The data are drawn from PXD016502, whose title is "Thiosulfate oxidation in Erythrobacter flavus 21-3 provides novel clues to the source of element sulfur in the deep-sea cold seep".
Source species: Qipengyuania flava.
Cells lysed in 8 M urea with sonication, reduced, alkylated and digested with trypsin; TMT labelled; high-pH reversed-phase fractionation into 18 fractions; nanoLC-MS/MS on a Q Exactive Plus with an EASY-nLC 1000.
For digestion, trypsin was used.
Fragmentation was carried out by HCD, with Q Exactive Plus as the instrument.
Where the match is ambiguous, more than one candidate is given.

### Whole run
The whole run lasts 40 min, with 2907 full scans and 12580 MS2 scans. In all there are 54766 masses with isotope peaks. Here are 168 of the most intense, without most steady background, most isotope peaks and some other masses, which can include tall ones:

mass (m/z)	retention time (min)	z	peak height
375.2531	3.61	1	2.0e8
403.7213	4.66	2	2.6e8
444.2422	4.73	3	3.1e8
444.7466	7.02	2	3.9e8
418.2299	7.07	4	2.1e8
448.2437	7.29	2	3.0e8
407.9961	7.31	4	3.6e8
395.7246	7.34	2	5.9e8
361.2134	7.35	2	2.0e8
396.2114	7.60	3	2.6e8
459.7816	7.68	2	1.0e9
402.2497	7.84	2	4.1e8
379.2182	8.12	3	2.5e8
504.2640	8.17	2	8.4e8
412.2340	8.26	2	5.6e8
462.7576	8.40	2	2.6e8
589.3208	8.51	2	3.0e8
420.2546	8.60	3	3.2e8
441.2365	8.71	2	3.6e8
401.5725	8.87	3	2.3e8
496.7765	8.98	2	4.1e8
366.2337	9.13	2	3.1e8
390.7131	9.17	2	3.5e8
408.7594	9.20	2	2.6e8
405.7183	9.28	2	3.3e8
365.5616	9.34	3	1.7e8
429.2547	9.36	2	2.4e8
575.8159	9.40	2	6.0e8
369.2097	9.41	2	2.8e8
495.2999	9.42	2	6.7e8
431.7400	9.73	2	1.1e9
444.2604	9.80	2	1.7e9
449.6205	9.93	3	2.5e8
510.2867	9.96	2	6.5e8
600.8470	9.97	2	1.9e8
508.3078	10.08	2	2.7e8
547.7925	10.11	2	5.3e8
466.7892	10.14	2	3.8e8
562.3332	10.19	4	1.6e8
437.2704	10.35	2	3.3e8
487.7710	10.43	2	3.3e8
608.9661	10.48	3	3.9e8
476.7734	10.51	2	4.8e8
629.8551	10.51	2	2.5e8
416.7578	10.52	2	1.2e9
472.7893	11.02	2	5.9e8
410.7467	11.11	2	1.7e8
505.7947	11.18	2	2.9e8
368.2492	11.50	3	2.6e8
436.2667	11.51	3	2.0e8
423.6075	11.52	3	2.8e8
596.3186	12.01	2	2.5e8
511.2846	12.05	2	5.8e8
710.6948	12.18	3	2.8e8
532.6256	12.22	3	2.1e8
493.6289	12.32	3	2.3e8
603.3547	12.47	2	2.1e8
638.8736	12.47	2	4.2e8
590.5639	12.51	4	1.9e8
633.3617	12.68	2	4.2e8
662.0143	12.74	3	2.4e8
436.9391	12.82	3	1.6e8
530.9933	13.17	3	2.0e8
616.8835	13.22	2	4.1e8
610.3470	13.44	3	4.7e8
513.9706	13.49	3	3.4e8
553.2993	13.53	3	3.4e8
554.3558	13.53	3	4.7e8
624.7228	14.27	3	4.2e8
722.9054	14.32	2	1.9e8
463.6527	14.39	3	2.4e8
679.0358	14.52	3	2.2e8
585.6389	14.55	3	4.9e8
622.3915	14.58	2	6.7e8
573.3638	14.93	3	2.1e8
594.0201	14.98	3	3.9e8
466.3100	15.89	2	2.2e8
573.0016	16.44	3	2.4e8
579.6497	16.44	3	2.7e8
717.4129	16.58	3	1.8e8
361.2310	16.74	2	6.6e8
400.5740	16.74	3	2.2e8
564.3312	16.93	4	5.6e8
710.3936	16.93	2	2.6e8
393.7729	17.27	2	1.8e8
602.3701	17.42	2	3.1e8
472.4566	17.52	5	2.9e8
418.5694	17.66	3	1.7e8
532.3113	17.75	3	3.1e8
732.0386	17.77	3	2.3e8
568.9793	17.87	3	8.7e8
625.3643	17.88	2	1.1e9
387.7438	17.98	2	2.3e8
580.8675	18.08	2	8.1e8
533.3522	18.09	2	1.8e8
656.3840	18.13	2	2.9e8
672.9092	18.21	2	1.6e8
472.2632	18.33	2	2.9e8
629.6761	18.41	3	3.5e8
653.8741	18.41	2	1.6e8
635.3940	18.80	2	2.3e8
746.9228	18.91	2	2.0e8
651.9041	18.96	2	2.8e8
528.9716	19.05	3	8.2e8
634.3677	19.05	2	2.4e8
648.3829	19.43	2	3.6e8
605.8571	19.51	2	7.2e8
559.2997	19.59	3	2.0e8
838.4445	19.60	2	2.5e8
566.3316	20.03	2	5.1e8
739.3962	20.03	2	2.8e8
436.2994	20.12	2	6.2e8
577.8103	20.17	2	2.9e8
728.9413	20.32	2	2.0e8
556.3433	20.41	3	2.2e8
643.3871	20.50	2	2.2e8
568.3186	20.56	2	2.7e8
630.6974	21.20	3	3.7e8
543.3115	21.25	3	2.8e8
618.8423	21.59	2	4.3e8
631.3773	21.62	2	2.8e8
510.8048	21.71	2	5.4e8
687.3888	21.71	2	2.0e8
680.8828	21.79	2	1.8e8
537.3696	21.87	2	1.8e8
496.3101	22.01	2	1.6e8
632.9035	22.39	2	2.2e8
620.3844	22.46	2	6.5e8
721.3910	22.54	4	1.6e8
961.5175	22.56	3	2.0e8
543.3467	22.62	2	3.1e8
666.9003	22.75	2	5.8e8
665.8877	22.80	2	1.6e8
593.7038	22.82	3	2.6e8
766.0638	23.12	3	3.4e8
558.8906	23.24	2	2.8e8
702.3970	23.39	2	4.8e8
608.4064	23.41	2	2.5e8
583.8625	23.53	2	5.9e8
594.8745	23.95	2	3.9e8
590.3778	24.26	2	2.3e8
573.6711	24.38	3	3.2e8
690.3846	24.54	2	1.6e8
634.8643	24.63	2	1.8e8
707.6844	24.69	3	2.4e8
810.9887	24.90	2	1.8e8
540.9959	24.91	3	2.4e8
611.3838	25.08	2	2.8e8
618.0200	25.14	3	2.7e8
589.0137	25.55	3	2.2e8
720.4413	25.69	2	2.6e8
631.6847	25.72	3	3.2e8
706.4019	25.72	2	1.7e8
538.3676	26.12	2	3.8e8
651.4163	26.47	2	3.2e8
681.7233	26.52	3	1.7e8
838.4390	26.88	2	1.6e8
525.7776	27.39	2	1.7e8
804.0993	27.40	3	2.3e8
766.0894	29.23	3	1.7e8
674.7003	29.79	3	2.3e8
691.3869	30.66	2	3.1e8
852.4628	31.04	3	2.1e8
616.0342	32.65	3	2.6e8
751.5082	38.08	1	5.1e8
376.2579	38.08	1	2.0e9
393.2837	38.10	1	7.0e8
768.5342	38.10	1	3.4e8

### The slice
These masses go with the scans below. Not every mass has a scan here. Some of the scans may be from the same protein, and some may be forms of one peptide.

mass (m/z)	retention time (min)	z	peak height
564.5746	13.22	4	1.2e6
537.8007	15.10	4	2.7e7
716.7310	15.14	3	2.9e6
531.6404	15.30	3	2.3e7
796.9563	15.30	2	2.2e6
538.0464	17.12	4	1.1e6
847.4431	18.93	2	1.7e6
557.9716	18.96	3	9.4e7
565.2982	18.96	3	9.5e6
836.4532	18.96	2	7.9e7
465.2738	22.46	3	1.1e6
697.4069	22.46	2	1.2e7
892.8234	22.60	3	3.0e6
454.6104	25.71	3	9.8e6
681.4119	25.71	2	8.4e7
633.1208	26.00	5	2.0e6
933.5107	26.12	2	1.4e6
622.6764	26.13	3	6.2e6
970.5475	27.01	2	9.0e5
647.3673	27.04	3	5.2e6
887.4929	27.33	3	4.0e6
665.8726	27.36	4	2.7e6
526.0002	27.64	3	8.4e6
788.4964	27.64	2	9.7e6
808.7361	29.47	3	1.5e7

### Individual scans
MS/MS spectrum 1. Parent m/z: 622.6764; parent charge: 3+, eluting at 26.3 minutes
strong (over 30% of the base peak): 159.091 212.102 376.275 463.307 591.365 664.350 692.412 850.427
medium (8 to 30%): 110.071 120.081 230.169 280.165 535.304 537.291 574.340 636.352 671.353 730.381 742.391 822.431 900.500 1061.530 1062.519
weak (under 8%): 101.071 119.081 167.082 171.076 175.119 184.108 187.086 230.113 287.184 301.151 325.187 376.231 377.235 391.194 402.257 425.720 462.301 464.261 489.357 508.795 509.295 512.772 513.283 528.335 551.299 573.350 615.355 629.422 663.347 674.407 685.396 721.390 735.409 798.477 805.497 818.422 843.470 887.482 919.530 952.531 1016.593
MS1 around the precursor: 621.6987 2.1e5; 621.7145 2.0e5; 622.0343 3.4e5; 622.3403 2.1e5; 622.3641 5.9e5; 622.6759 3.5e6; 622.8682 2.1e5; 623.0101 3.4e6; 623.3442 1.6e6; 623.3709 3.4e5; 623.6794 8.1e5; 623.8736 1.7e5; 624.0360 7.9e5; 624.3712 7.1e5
Identified fragments:
mz,ion
101.071,imm(Q)
120.081,imm(F)
159.091,imm(W)
184.108,int PN-28
212.102,int PN
230.113,int TQ
230.169,cleaved tag
287.184,y(3)-18^2
325.187,int PNI
376.275,y(1)
377.235,b(1)
463.307,y(2)
508.795,y(7)^2
535.304,b(3)
573.350,y(3)-18
574.340,y(3)-17
591.365,y(3)
636.352,a(4)
664.350,b(4)
674.407,y(4)-18
692.412,y(4)
805.497,y(5)
822.431,a(5)
850.427,b(5)
919.530,y(6)
1016.593,y(7)
1061.530,b(7)
Shortlist:
#1 [+229.1629]-FSAEWPNITQSK[+229.1629] (prob. 99%)

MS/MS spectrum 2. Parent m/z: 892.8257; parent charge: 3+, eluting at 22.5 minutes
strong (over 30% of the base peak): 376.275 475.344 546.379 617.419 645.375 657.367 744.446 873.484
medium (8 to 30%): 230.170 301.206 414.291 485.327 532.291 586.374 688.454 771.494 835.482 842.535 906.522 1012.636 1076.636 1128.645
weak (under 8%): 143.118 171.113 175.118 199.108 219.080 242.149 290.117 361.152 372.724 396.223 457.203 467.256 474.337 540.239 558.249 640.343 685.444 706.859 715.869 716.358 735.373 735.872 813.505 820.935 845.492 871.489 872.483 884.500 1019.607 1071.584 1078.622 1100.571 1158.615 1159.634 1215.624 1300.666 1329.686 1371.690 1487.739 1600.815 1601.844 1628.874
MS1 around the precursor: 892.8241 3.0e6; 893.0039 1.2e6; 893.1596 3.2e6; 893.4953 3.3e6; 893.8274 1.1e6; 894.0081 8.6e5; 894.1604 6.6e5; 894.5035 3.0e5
Identified fragments:
mz,ion
143.118,int GI-28
171.113,int GI
199.108,int PT
219.080,int AM[+15.9949]
230.170,cleaved tag
242.149,int GLA
290.117,int AM[+15.9949]A
361.152,int AM[+15.9949]AA
376.275,y(1)
457.203,int PTSGN
475.344,y(2)
532.291,b(4)
546.379,y(3)
558.249,int PTSGNT
617.419,y(4)
645.375,b(5)
688.454,y(5)
744.446,b(6)
771.494,y(6)-64
835.482,y(6)
845.492,a(7)
871.489,prec-64^3
873.484,b(7)
906.522,y(7)
1012.636,y(9)-64
1019.607,y(8)
1071.584,b(9)
1076.636,y(9)
1158.615,b(10)
1215.624,b(11)
1329.686,b(12)
1487.739,b(14)
1600.815,b(15)
Shortlist:
#1 [+229.1629]-SGGTIVEPTSGNTGIGLAM[+15.9949]AAAVK[+229.1629] (prob. 99%)

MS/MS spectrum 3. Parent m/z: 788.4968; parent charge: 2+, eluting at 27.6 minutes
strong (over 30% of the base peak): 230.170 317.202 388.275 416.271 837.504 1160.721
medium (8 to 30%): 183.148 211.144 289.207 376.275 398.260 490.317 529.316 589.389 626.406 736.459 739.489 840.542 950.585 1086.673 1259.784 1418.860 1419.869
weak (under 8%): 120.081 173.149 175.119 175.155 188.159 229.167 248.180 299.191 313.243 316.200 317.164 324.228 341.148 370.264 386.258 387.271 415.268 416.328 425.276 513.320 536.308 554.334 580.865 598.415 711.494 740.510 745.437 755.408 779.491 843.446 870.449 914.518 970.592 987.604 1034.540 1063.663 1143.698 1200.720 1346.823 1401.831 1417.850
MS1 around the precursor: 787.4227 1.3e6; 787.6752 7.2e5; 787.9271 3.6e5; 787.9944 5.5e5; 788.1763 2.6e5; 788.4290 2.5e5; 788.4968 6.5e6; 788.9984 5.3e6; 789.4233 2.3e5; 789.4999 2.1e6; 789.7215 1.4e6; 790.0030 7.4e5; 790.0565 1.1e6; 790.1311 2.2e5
Identified fragments:
mz,ion
120.081,imm(F)
183.148,int PI-28
211.144,int PI
230.170,cleaved tag
289.207,a(1)
317.202,b(1)
324.228,int PII
376.275,y(1)
388.275,a(2)
398.260,b(2)-18
416.271,b(2)
425.276,int PIIT
490.317,y(2)
513.320,b(3)
580.865,y(8)^2
589.389,y(3)
598.415,a(4)
626.406,b(4)
711.494,a(5)
736.459,y(4)
739.489,b(5)
779.491,prec-18^2
837.504,y(5)
840.542,b(6)
950.585,y(6)
987.604,b(7)
1063.663,y(7)
1086.673,b(8)
1143.698,y(8)-17
1160.721,y(8)
1200.720,b(9)
1259.784,y(9)
Shortlist:
#1 [+229.1629]-SVPIITFVNK[+229.1629] (prob. 99%)

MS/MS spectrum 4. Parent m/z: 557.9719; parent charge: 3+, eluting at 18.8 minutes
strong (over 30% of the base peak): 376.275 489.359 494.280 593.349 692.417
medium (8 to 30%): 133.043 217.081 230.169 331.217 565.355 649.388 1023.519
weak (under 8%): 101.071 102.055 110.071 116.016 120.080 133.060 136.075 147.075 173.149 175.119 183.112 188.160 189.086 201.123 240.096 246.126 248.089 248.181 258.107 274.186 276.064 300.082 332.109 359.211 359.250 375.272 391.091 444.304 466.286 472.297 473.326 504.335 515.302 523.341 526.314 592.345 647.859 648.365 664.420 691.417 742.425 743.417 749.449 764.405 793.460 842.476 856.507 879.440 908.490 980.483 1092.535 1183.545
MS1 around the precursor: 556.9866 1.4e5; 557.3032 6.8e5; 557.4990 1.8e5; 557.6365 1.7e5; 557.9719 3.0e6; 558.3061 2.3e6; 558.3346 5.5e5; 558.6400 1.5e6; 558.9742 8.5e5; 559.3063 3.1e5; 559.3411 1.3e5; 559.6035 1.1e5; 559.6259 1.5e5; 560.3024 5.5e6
Identified fragments:
mz,ion
133.043,imm(C(cam))
136.075,imm(Y)
183.112,int VT-18
189.086,int TD-28
201.123,int VT
217.081,int TD
230.169,cleaved tag
276.064,int DC[+57.0215]
331.217,b(1)
332.109,int TDD
359.250,y(1)-17
376.275,y(1)
391.091,int DDC[+57.0215]
466.286,a(2)
489.359,y(2)
494.280,b(2)
565.355,a(3)
593.349,b(3)
649.388,y(3)
664.420,a(4)
692.417,b(4)
793.460,b(5)
879.440,y(5)
908.490,b(6)
980.483,y(6)
1023.519,b(7)
1183.545,b(8)
Shortlist:
#1 [+229.1629]-TYVVTDDC[+57.0215]IK[+229.1629] (prob. 99%)

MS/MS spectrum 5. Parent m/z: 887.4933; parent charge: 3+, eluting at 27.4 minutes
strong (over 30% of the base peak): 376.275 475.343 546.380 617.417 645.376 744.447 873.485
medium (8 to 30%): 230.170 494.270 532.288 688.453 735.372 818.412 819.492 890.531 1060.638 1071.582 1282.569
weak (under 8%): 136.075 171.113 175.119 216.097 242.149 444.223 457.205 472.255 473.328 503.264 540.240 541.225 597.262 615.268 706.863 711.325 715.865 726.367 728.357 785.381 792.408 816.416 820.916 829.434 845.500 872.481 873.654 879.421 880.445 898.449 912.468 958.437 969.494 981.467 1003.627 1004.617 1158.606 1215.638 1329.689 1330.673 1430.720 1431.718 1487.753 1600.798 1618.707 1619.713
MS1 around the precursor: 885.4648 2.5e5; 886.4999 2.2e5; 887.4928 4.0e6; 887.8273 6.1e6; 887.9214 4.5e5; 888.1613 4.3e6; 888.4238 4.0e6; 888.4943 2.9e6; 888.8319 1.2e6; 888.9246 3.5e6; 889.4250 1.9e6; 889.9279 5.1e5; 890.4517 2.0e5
Against scan 2, this peptide measures about 16.00 Da lighter. Recurring here: that scan's b(11), b(12), b(14), y(1), y(2), y(3), y(4) and y(5). Moved by the same mass: scan 2's y(6) to 819.492, y(7) to 890.531, y(9) to 1060.638.
Identified fragments:
mz,ion
171.113,int GI
216.097,int NT
230.170,cleaved tag
242.149,int GLA
376.275,y(1)
457.205,int PTSGN
475.343,y(2)
532.288,b(4)
546.380,y(3)
617.417,y(4)
645.376,b(5)
688.453,y(5)
744.447,b(6)
819.492,y(6)
873.485,b(7)
890.531,y(7)
1060.638,y(9)
1071.582,b(9)
1158.606,b(10)
1215.638,b(11)
1329.689,b(12)
1430.720,b(13)
1431.718,b(13)+i
1487.753,b(14)
Shortlist:
#1 [+229.1629]-SGGTIVEPTSGNTGIGLAMAAAVK[+229.1629] (prob. 99%)
Further peaks fit a co-eluting peptide: [+229.1629]-GESLSDYWDYVGR/2 at m/z 888.42, with y(1) 175.119, y(4) 494.270, b(3) 503.264, b(6) 818.412, y(7) 958.437, b(7) 981.467, b(9) 1282.569

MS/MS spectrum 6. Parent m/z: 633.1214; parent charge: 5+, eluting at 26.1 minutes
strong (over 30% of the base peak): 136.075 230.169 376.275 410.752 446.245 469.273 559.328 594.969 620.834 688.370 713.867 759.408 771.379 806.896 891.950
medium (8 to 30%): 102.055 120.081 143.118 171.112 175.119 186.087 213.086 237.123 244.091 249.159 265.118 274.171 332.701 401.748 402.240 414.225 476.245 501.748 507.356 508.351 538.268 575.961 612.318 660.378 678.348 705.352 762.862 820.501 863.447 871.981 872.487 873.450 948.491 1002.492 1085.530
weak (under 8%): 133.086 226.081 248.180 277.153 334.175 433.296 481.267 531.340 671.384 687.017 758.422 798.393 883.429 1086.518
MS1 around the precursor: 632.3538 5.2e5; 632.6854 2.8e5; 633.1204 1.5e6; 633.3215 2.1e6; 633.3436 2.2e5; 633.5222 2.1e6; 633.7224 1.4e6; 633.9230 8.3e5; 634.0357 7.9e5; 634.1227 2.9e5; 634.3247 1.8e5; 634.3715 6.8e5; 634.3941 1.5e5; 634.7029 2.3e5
Identified fragments: none made
Shortlist: unassigned

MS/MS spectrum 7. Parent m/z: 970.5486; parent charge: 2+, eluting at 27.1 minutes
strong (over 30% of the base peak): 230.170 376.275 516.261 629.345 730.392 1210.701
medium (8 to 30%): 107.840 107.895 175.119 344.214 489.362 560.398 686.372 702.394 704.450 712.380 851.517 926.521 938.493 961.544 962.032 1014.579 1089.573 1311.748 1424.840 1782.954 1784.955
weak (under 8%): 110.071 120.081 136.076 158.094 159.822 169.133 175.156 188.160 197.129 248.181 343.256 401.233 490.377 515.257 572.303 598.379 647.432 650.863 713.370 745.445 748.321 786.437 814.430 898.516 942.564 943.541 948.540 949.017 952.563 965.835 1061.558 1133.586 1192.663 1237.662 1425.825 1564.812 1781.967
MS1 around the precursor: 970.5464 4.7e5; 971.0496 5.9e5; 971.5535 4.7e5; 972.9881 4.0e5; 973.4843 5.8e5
Identified fragments:
mz,ion
120.081,imm(F)
136.076,imm(Y)
169.133,int PV-28
197.129,int PV
230.170,cleaved tag
344.214,b(1)
376.275,y(1)
401.233,b(2)
489.362,y(2)
516.261,b(3)
560.398,y(3)
629.345,b(4)
647.432,y(4)
702.394,a(5)
704.450,y(5)
712.380,b(5)-18
713.370,b(5)-17
730.392,b(5)
851.517,y(6)
898.516,a(7)
926.521,b(7)
961.544,prec-18^2
962.032,prec-17^2
1014.579,y(7)
1089.573,b(8)
1210.701,y(9)
1311.748,y(10)
1424.840,y(11)
1564.812,b(13)
Shortlist:
#1 [+229.1629]-NGDLTPVYFGSALK[+229.1629] (prob. 99%)

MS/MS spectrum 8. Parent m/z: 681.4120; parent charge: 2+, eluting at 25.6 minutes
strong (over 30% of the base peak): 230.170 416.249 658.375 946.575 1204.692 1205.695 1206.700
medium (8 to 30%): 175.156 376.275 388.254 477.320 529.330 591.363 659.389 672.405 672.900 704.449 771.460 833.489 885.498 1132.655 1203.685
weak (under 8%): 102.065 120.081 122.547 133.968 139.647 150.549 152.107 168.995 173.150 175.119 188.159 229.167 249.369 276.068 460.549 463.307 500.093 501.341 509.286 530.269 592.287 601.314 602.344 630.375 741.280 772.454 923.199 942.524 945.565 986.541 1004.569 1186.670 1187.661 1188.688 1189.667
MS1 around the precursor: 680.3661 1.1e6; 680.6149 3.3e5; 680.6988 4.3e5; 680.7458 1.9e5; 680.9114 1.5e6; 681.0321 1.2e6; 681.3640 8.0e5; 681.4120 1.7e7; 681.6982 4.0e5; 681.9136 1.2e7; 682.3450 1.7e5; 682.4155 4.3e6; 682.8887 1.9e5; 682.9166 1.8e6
Identified fragments:
mz,ion
230.170,cleaved tag
376.275,y(1)
388.254,a(1)
416.249,b(1)
477.320,y(2)
501.341,a(2)
529.330,b(2)
591.363,y(3)
630.375,a(3)
658.375,b(3)
672.405,prec-18^2
672.900,prec-17^2
704.449,y(4)
771.460,b(4)
833.489,y(5)
885.498,b(5)
946.575,y(6)
986.541,b(6)
Shortlist:
#1 [+229.1629]-WLELNTK[+229.1629] (prob. 99%)

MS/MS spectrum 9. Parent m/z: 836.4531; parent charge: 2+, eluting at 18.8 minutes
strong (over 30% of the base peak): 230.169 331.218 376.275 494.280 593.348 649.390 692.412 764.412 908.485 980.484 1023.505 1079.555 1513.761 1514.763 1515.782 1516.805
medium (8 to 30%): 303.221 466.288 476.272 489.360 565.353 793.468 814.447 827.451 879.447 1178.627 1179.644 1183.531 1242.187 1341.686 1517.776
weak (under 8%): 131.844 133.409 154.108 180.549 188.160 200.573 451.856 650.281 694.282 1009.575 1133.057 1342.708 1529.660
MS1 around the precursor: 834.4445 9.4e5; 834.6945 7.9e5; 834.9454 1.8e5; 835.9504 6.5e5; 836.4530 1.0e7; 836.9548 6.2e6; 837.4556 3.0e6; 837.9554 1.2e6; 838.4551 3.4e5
Same neutral mass as scan 4, at another charge and at about the same time. Recurring here: scan 4's b(6), b(7), b(8), y(1), y(2), y(3), y(5) and y(6).
Identified fragments:
mz,ion
230.169,cleaved tag
303.221,a(1)
331.218,b(1)
376.275,y(1)
466.288,a(2)
476.272,b(2)-18
489.360,y(2)
494.280,b(2)
565.353,a(3)
593.348,b(3)
649.390,y(3)
692.412,b(4)
764.412,y(4)
793.468,b(5)
827.451,prec-18^2
879.447,y(5)
908.485,b(6)
980.484,y(6)
1023.505,b(7)
1079.555,y(7)
1178.627,y(8)
1183.531,b(8)
1341.686,y(9)
Shortlist:
#1 [+229.1629]-TYVVTDDC[+57.0215]IK[+229.1629] (prob. 99%)

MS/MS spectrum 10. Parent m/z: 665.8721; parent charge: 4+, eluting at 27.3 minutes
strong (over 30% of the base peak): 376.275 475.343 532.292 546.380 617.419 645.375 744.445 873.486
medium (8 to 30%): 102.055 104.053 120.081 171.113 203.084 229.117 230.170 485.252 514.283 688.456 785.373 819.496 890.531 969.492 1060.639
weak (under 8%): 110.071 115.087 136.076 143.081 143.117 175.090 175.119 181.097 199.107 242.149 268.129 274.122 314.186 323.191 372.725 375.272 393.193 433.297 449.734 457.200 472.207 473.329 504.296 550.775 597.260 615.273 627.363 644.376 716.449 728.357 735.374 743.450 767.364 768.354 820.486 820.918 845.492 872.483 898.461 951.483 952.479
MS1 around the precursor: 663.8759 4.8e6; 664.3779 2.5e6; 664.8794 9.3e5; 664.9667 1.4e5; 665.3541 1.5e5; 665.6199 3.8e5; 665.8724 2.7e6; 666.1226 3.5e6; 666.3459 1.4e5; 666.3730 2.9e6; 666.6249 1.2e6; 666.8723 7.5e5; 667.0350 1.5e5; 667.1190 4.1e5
The same neutral mass as scan 5, at another charge and at about the same time. The peaks in common include that scan's y(1), y(2), y(3), y(4), y(5), y(6), y(7) and y(9).
Identified fragments:
mz,ion
102.055,imm(E)
104.053,imm(M)
115.087,int AA-28
143.081,int AA
143.117,int GI-28
171.113,int GI
175.090,int AM-28
181.097,int PT-18
199.107,int PT
203.084,int AM
229.117,int VE
230.170,cleaved tag
242.149,int GLA
274.122,int AMA
376.275,y(1)
457.200,int PTSGN
475.343,y(2)
504.296,a(4)
514.283,b(4)-18
532.292,b(4)
546.380,y(3)
617.419,y(4)
627.363,b(5)-18
645.375,b(5)
688.456,y(5)
716.449,a(6)
744.445,b(6)
819.496,y(6)
845.492,a(7)
873.486,b(7)
890.531,y(7)
1060.639,y(9)
Shortlist:
#1 [+229.1629]-SGGTIVEPTSGNTGIGLAMAAAVK[+229.1629] (prob. 99%)

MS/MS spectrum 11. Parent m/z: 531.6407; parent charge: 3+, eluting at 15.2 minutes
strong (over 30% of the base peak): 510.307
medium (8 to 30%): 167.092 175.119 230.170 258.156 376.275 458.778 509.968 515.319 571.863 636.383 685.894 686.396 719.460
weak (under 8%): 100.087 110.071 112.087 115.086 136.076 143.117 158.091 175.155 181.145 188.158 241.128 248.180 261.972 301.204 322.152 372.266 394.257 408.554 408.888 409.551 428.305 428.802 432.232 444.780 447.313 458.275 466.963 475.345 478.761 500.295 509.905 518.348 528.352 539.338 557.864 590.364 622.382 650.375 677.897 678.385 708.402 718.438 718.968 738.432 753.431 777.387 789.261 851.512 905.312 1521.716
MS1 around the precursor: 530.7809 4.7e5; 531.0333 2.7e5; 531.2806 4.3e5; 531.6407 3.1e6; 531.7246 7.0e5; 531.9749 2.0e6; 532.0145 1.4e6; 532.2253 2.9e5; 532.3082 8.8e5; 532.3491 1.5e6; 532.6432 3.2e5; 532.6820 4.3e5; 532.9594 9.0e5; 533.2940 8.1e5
Identified fragments:
mz,ion
112.087,imm(R-17)
158.091,y(1)-17
175.119,y(1)
230.170,cleaved tag
258.156,y(2)-64
301.204,b(1)
322.152,y(2)
394.257,b(3)^2
458.778,b(4)^2
510.307,prec-64^3
515.319,b(5)^2
571.863,b(6)^2
636.383,b(7)^2
Shortlist:
#1 [+229.1629]-AK[+229.1629]EELLEM[+15.9949]R (prob. 99%)

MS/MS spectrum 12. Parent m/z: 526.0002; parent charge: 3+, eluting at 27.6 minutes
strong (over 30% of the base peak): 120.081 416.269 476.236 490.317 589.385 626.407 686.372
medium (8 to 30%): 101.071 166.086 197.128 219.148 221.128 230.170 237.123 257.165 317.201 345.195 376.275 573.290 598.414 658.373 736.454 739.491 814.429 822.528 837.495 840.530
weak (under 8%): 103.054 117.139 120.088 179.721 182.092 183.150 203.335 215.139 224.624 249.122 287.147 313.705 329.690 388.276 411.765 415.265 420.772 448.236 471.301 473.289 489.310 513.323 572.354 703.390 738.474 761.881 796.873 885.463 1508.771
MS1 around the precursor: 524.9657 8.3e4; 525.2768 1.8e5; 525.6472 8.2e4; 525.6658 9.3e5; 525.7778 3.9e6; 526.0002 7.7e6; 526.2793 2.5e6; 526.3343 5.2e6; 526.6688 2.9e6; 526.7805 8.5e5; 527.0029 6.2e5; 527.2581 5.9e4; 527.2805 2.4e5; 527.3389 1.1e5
Same neutral mass as scan 3, in a different charge state and at about the same time. The peaks in common include that scan's b(4), b(5), b(6), y(1), y(2), y(3), y(4) and y(5).
Identified fragments:
mz,ion
120.081,imm(F)
197.128,int VP
215.139,int IT
221.128,int TF-28
230.170,cleaved tag
249.122,int TF
317.201,b(1)
376.275,y(1)
388.276,a(2)
416.269,b(2)
473.289,y(2)-17
490.317,y(2)
513.323,b(3)
572.354,y(3)-17
589.385,y(3)
598.414,a(4)
626.407,b(4)
736.454,y(4)
739.491,b(5)
822.528,b(6)-18
837.495,y(5)
840.530,b(6)
Shortlist:
#1 [+229.1629]-SVPIITFVNK[+229.1629] (prob. 99%)

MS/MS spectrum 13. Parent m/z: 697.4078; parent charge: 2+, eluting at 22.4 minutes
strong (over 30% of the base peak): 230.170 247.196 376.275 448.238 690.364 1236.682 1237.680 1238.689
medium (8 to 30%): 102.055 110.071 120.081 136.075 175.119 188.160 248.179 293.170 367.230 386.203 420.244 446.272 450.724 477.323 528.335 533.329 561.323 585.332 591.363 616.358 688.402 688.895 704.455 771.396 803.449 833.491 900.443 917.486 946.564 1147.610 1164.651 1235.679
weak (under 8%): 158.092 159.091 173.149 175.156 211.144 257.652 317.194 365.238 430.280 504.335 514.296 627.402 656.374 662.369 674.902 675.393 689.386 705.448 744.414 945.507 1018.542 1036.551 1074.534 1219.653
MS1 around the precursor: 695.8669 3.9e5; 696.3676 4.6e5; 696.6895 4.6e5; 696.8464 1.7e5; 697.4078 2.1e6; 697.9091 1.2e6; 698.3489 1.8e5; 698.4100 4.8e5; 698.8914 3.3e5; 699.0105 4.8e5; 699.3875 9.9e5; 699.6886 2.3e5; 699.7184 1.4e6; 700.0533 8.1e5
Compared with scan 8, the neutral mass is about 31.99 Da heavier. The peaks in common include that scan's y(1), y(2), y(3), y(4), y(5) and y(6). Shifted by that mass: that scan's b(1) to 448.238, b(2) to 561.323, b(3) to 690.364, b(4) to 803.449, b(5) to 917.486.
Identified fragments:
mz,ion
102.055,imm(E)
159.091,imm(W)
230.170,cleaved tag
376.275,y(1)
420.244,a(1)
448.238,b(1)
477.323,y(2)
533.329,a(2)
561.323,b(2)
591.363,y(3)
662.369,a(3)
688.402,prec-18^2
688.895,prec-17^2
690.364,b(3)
704.455,y(4)
803.449,b(4)
833.491,y(5)
917.486,b(5)
946.564,y(6)
1018.542,b(6)
Shortlist:
#1 [+229.1629]-W[+31.9898]LELNTK[+229.1629] (prob. 90%)

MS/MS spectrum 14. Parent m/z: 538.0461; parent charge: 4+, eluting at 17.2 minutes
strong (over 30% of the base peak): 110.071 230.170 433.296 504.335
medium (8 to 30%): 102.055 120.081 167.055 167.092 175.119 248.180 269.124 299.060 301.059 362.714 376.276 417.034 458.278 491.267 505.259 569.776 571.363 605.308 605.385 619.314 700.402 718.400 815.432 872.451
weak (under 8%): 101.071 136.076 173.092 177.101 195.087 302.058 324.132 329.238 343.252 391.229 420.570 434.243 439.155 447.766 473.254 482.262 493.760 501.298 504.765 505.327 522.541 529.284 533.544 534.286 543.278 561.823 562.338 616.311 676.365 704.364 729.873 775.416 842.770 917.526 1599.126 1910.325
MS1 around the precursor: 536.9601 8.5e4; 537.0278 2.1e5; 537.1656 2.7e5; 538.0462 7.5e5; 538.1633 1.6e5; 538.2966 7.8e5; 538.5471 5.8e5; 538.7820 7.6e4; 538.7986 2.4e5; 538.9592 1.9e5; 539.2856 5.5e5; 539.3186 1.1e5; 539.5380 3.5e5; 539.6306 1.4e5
Identified fragments:
mz,ion
102.055,imm(E)
110.071,imm(H)
167.092,int GH-28
173.092,int TA
195.087,int GH
230.170,cleaved tag
324.132,int GHE
329.238,b(1)
362.714,y(5)-18^2
376.276,y(1)
391.229,y(6)-18^2
433.296,y(2)
439.155,int EN[+0.9840]GH
447.766,y(7)-18^2
458.278,b(2)
504.335,y(3)
505.259,b(7)^2
533.544,prec-18^4
561.823,y(9)-18^2
569.776,b(8)^2
571.363,b(3)
605.385,y(4)
619.314,b(9)^2
700.402,b(4)
704.364,b(11)^2
815.432,b(5)
872.451,b(6)
Shortlist:
#1 [+229.1629]-VELEN[+0.9840]GHEVLGHTAGK[+229.1629] (prob. 99%)

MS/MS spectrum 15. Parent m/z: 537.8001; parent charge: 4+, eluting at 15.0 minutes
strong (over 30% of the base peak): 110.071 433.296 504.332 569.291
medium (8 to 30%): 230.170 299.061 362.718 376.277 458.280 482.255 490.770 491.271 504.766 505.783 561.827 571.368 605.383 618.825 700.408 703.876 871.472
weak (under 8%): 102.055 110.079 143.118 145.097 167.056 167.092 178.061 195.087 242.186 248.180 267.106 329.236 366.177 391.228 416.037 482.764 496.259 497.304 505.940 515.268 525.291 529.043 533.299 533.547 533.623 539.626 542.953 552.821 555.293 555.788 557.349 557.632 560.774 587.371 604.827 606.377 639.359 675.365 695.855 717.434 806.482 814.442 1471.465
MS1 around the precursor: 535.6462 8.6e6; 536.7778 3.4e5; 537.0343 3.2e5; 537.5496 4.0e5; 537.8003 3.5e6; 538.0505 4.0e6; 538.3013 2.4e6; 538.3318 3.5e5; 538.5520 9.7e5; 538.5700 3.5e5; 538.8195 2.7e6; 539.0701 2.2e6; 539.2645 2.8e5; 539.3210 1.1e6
Against scan 14, the neutral mass is about 0.98 Da lighter. Shared peaks include that scan's b(1), b(2), b(3), b(4), y(1), y(2), y(3) and y(4). Shifted by that mass, divided by the ion's charge: that scan's b(5) to 814.442, b(6) to 871.472, b(7)^2 to 504.766, b(8)^2 to 569.291, b(9)^2 to 618.825.
Identified fragments:
mz,ion
102.055,imm(E)
110.071,imm(H)
167.092,int GH-28
195.087,int GH
230.170,cleaved tag
267.106,int HE
329.236,b(1)
362.718,y(5)-18^2
366.177,int HEV
376.277,y(1)
391.228,y(6)-18^2
433.296,y(2)
458.280,b(2)
496.259,b(7)-17^2
497.304,y(8)-18^2
504.332,y(3)
504.766,b(7)^2
515.268,b(12)^3
533.299,prec-18^4
533.547,prec-17^4
560.774,b(8)-17^2
561.827,y(9)-18^2
569.291,b(8)^2
571.368,b(3)
587.371,y(4)-18
605.383,y(4)
618.825,b(9)^2
639.359,y(10)^2
675.365,b(10)^2
700.408,b(4)
703.876,b(11)^2
814.442,b(5)
871.472,b(6)
Shortlist:
#1 [+229.1629]-VELENGHEVLGHTAGK[+229.1629] (prob. 99%)

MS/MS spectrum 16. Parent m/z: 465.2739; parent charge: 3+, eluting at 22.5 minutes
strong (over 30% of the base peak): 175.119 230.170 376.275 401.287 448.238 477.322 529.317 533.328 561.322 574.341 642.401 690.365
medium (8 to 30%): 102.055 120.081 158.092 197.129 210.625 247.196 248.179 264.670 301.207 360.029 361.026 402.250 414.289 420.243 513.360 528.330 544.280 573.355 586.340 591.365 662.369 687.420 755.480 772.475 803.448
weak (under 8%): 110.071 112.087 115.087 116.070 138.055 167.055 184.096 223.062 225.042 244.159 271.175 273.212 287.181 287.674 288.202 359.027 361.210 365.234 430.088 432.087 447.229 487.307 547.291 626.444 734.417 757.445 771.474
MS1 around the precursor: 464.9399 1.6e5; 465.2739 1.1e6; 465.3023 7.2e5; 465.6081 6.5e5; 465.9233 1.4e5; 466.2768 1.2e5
Same neutral mass as scan 13, at another charge and at about the same time. The peaks in common include scan 13's b(1), b(2), b(3), b(4), y(1), y(2) and y(3).
Identified fragments:
mz,ion
102.055,imm(E)
230.170,cleaved tag
287.181,y(3)-18^2
287.674,y(3)-17^2
376.275,y(1)
420.243,a(1)
448.238,b(1)
477.322,y(2)
533.328,a(2)
561.322,b(2)
573.355,y(3)-18
574.341,y(3)-17
591.365,y(3)
662.369,a(3)
687.420,y(4)-17
690.365,b(3)
803.448,b(4)
Shortlist:
#1 [+229.1629]-W[+31.9898]LELNTK[+229.1629] (prob. 90%)

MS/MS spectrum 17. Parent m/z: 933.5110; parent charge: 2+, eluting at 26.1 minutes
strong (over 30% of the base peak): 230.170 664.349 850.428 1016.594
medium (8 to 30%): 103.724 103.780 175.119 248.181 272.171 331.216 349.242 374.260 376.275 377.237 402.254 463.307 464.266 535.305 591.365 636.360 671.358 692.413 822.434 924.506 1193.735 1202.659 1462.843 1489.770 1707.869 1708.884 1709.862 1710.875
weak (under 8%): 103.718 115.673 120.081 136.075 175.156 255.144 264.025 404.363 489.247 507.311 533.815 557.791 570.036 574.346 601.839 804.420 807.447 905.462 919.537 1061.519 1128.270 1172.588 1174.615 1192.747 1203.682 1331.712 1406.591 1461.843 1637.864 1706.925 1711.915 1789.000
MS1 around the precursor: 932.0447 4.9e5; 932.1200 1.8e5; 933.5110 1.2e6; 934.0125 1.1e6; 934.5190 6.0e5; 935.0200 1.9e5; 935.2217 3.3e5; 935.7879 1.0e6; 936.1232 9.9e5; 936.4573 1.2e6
The same neutral mass as scan 1, in a different charge state and at about the same time. Recurring here: that scan's b(5), b(7), y(1), y(2), y(3), y(4), y(6) and y(7).
Identified fragments:
mz,ion
120.081,imm(F)
230.170,cleaved tag
349.242,a(1)
376.275,y(1)
377.237,b(1)
463.307,y(2)
464.266,b(2)
507.311,a(3)
535.305,b(3)
591.365,y(3)
601.839,y(8)^2
664.349,b(4)
692.413,y(4)
822.434,a(5)
850.428,b(5)
919.537,y(6)
924.506,prec-18^2
1016.594,y(7)
1061.519,b(7)
1174.615,b(8)
1202.659,y(8)
1331.712,y(9)
1489.770,y(11)
Shortlist:
#1 [+229.1629]-FSAEWPNITQSK[+229.1629] (prob. 99%)

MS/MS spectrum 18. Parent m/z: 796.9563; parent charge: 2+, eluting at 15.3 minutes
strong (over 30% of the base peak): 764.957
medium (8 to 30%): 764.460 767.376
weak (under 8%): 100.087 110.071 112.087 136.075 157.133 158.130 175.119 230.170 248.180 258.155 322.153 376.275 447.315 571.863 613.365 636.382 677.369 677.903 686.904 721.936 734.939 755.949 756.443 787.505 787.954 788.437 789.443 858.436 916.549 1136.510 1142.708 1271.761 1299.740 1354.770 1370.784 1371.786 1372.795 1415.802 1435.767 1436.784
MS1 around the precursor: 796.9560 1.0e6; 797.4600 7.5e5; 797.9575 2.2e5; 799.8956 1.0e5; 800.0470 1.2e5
Same neutral mass as scan 11, at another charge and at about the same time. The peaks in common include that scan's b(6)^2, b(7)^2, y(1) and y(2).
Identified fragments:
mz,ion
112.087,imm(R-17)
175.119,y(1)
230.170,cleaved tag
258.155,y(2)-64
322.153,y(2)
571.863,b(6)^2
613.365,y(5)-64
636.382,b(7)^2
677.369,y(5)
764.957,prec-64^2
787.505,b(3)
787.954,prec-18^2
788.437,prec-17^2
916.549,b(4)
1142.708,b(6)
1271.761,b(7)
Shortlist:
#1 [+229.1629]-AK[+229.1629]EELLEM[+15.9949]R (prob. 90%)

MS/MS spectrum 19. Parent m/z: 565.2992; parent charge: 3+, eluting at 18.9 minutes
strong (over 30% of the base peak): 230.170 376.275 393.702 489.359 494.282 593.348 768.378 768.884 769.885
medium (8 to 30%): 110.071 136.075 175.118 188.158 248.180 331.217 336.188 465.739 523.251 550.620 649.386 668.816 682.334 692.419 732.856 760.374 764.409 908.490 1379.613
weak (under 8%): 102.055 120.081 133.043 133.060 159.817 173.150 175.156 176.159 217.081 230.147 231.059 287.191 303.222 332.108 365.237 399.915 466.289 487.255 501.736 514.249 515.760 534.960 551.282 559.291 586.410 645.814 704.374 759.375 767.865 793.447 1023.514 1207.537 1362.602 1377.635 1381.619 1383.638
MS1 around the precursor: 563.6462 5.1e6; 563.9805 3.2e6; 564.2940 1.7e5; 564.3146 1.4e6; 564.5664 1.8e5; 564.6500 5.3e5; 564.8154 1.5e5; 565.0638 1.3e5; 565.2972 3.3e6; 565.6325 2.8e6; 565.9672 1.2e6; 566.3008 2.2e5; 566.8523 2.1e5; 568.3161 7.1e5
Compared with scan 4, the neutral mass is about 21.98 Da heavier. Shared peaks include scan 4's b(1), b(2), b(3), b(4), b(6), y(1), y(2) and y(3).
Identified fragments:
mz,ion
133.043,imm(C(cam))
136.075,imm(Y)
217.081,int TD
230.170,cleaved tag
303.222,a(1)
331.217,b(1)
376.275,y(1)
393.702,y(4)^2
466.289,a(2)
489.359,y(2)
494.282,b(2)
501.736,y(6)^2
551.282,y(7)^2
559.291,prec-18^3
593.348,b(3)
649.386,y(3)
682.334,y(9)^2
692.419,b(4)
768.378,y(4)-18
908.490,b(6)
Shortlist:
#1 [+229.1629]-TYVVTDDC[+57.0215]IK[+229.1629] plus a sodium ion in place of a proton (+21.982 Da), site not determined (prob. 90%)

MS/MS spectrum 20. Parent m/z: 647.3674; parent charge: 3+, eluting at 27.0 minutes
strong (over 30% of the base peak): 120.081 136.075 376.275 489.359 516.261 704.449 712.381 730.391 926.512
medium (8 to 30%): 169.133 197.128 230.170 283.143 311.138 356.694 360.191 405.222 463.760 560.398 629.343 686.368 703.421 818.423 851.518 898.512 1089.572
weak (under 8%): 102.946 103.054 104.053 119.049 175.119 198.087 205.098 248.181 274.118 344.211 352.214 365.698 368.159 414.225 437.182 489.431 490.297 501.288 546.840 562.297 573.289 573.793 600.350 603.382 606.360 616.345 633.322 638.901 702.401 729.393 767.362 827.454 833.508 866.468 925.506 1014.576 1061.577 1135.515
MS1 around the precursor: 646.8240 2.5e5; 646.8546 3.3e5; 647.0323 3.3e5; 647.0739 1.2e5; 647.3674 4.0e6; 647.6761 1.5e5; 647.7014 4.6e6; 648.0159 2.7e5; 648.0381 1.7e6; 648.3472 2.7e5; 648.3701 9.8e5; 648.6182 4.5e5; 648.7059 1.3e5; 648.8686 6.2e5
The same neutral mass as scan 7, in a different charge state and at about the same time. Shared peaks include that scan's b(7), b(8), y(1), y(2), y(3), y(5), y(6) and y(7).
Identified fragments:
mz,ion
120.081,imm(F)
136.075,imm(Y)
169.133,int PV-28
197.128,int PV
205.098,int FG
230.170,cleaved tag
283.143,int YF-28
311.138,int YF
344.211,b(1)
360.191,int PVY
368.159,int YFG
376.275,y(1)
489.359,y(2)
516.261,b(3)
560.398,y(3)
629.343,b(4)
702.401,a(5)
704.449,y(5)
712.381,b(5)-18
730.391,b(5)
827.454,b(6)
833.508,y(6)-18
851.518,y(6)
898.512,a(7)
926.512,b(7)
1014.576,y(7)
1061.577,a(8)
1089.572,b(8)
Shortlist:
#1 [+229.1629]-NGDLTPVYFGSALK[+229.1629] (prob. 99%)

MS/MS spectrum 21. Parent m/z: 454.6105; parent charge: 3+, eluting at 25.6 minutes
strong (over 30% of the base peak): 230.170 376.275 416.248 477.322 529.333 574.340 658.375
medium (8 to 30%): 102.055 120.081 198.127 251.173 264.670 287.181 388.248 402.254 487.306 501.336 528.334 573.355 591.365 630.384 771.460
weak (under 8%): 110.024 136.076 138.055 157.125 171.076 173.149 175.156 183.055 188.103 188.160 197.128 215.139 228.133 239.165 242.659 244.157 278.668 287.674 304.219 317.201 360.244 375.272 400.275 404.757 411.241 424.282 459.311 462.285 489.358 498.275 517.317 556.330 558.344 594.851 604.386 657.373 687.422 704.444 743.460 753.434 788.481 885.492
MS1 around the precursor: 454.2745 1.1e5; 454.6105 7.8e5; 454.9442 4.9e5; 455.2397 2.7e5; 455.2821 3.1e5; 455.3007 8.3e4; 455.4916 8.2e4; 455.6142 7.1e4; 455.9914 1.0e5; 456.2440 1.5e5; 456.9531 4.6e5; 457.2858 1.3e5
Same neutral mass as scan 8, in a different charge state and at about the same time. Shared peaks include that scan's b(1), b(2), b(3), b(4), y(1), y(2), y(3) and y(4).
Identified fragments:
mz,ion
102.055,imm(E)
228.133,int LN
230.170,cleaved tag
239.165,y(2)^2
287.181,y(3)-18^2
287.674,y(3)-17^2
376.275,y(1)
416.248,b(1)
459.311,y(2)-18
477.322,y(2)
501.336,a(2)
529.333,b(2)
573.355,y(3)-18
574.340,y(3)-17
591.365,y(3)
630.384,a(3)
658.375,b(3)
687.422,y(4)-17
704.444,y(4)
743.460,a(4)
771.460,b(4)
Shortlist:
#1 [+229.1629]-WLELNTK[+229.1629] (prob. 99%)

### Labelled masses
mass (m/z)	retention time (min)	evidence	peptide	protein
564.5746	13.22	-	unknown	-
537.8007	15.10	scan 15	[+229.1629]-VELENGHEVLGHTAGK[+229.1629]	infA
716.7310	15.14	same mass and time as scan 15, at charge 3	[+229.1629]-VELENGHEVLGHTAGK[+229.1629]	infA
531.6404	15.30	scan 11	[+229.1629]-AK[+229.1629]EELLEM[+15.9949]R	infA
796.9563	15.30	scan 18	[+229.1629]-AK[+229.1629]EELLEM[+15.9949]R	infA
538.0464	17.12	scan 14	[+229.1629]-VELEN[+0.9840]GHEVLGHTAGK[+229.1629]	infA
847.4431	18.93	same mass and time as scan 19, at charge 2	[+229.1629]-TYVVTDDC[+57.0215]IK[+229.1629] plus a sodium ion in place of a proton (+21.982 Da), site not determined	Ferredoxin (A0A222ERF9)
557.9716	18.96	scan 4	[+229.1629]-TYVVTDDC[+57.0215]IK[+229.1629]	Ferredoxin (A0A222ERF9)
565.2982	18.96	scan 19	[+229.1629]-TYVVTDDC[+57.0215]IK[+229.1629] with a sodium ion in place of a proton (+21.982 Da); the site is not settled	Ferredoxin (A0A222ERF9)
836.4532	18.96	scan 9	[+229.1629]-TYVVTDDC[+57.0215]IK[+229.1629]	Ferredoxin (A0A222ERF9)
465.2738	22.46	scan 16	[+229.1629]-W[+31.9898]LELNTK[+229.1629]	Ferredoxin (A0A222ERF9)
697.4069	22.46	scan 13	[+229.1629]-W[+31.9898]LELNTK[+229.1629]	Ferredoxin (A0A222ERF9)
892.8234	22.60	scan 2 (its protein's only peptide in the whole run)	[+229.1629]-SGGTIVEPTSGNTGIGLAM[+15.9949]AAAVK[+229.1629]	cysK (rests on one peptide)
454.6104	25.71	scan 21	[+229.1629]-WLELNTK[+229.1629]	Ferredoxin (A0A222ERF9)
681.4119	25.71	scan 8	[+229.1629]-WLELNTK[+229.1629]	Ferredoxin (A0A222ERF9)
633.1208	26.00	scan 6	unknown	-
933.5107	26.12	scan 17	[+229.1629]-FSAEWPNITQSK[+229.1629]	Ferredoxin (A0A222ERF9)
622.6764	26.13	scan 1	[+229.1629]-FSAEWPNITQSK[+229.1629]	Ferredoxin (A0A222ERF9)
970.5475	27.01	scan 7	[+229.1629]-NGDLTPVYFGSALK[+229.1629]	prfC
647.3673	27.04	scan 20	[+229.1629]-NGDLTPVYFGSALK[+229.1629]	prfC
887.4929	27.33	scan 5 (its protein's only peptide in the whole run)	[+229.1629]-SGGTIVEPTSGNTGIGLAMAAAVK[+229.1629]	cysK (rests on one peptide)
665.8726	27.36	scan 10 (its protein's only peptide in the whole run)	[+229.1629]-SGGTIVEPTSGNTGIGLAMAAAVK[+229.1629]	cysK (rests on one peptide)
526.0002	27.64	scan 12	[+229.1629]-SVPIITFVNK[+229.1629]	prfC
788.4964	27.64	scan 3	[+229.1629]-SVPIITFVNK[+229.1629]	prfC
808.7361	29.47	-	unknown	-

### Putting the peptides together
- Scans 1, 4, 8, 9, 13, 16, 17, 19 and 21: 3 peptides of Ferredoxin (D0Y83_02865, A0A222ERF9, Qipengyuania flava). These scans cover residues 2-11 and 66-84 of its 112 residues.
- Scans 3, 7, 12 and 20: 2 peptides of Peptide chain release factor 3 (prfC, A0A5P6N891, Qipengyuania flava). These scans cover residues 125-134 and 226-239 of its 506 residues.
- Scans 11, 14, 15 and 18: 2 peptides of Translation initiation factor IF-1 (infA, A0A222EWK8, Qipengyuania flava). These scans cover residues 2-10 and 24-39 of its 81 residues.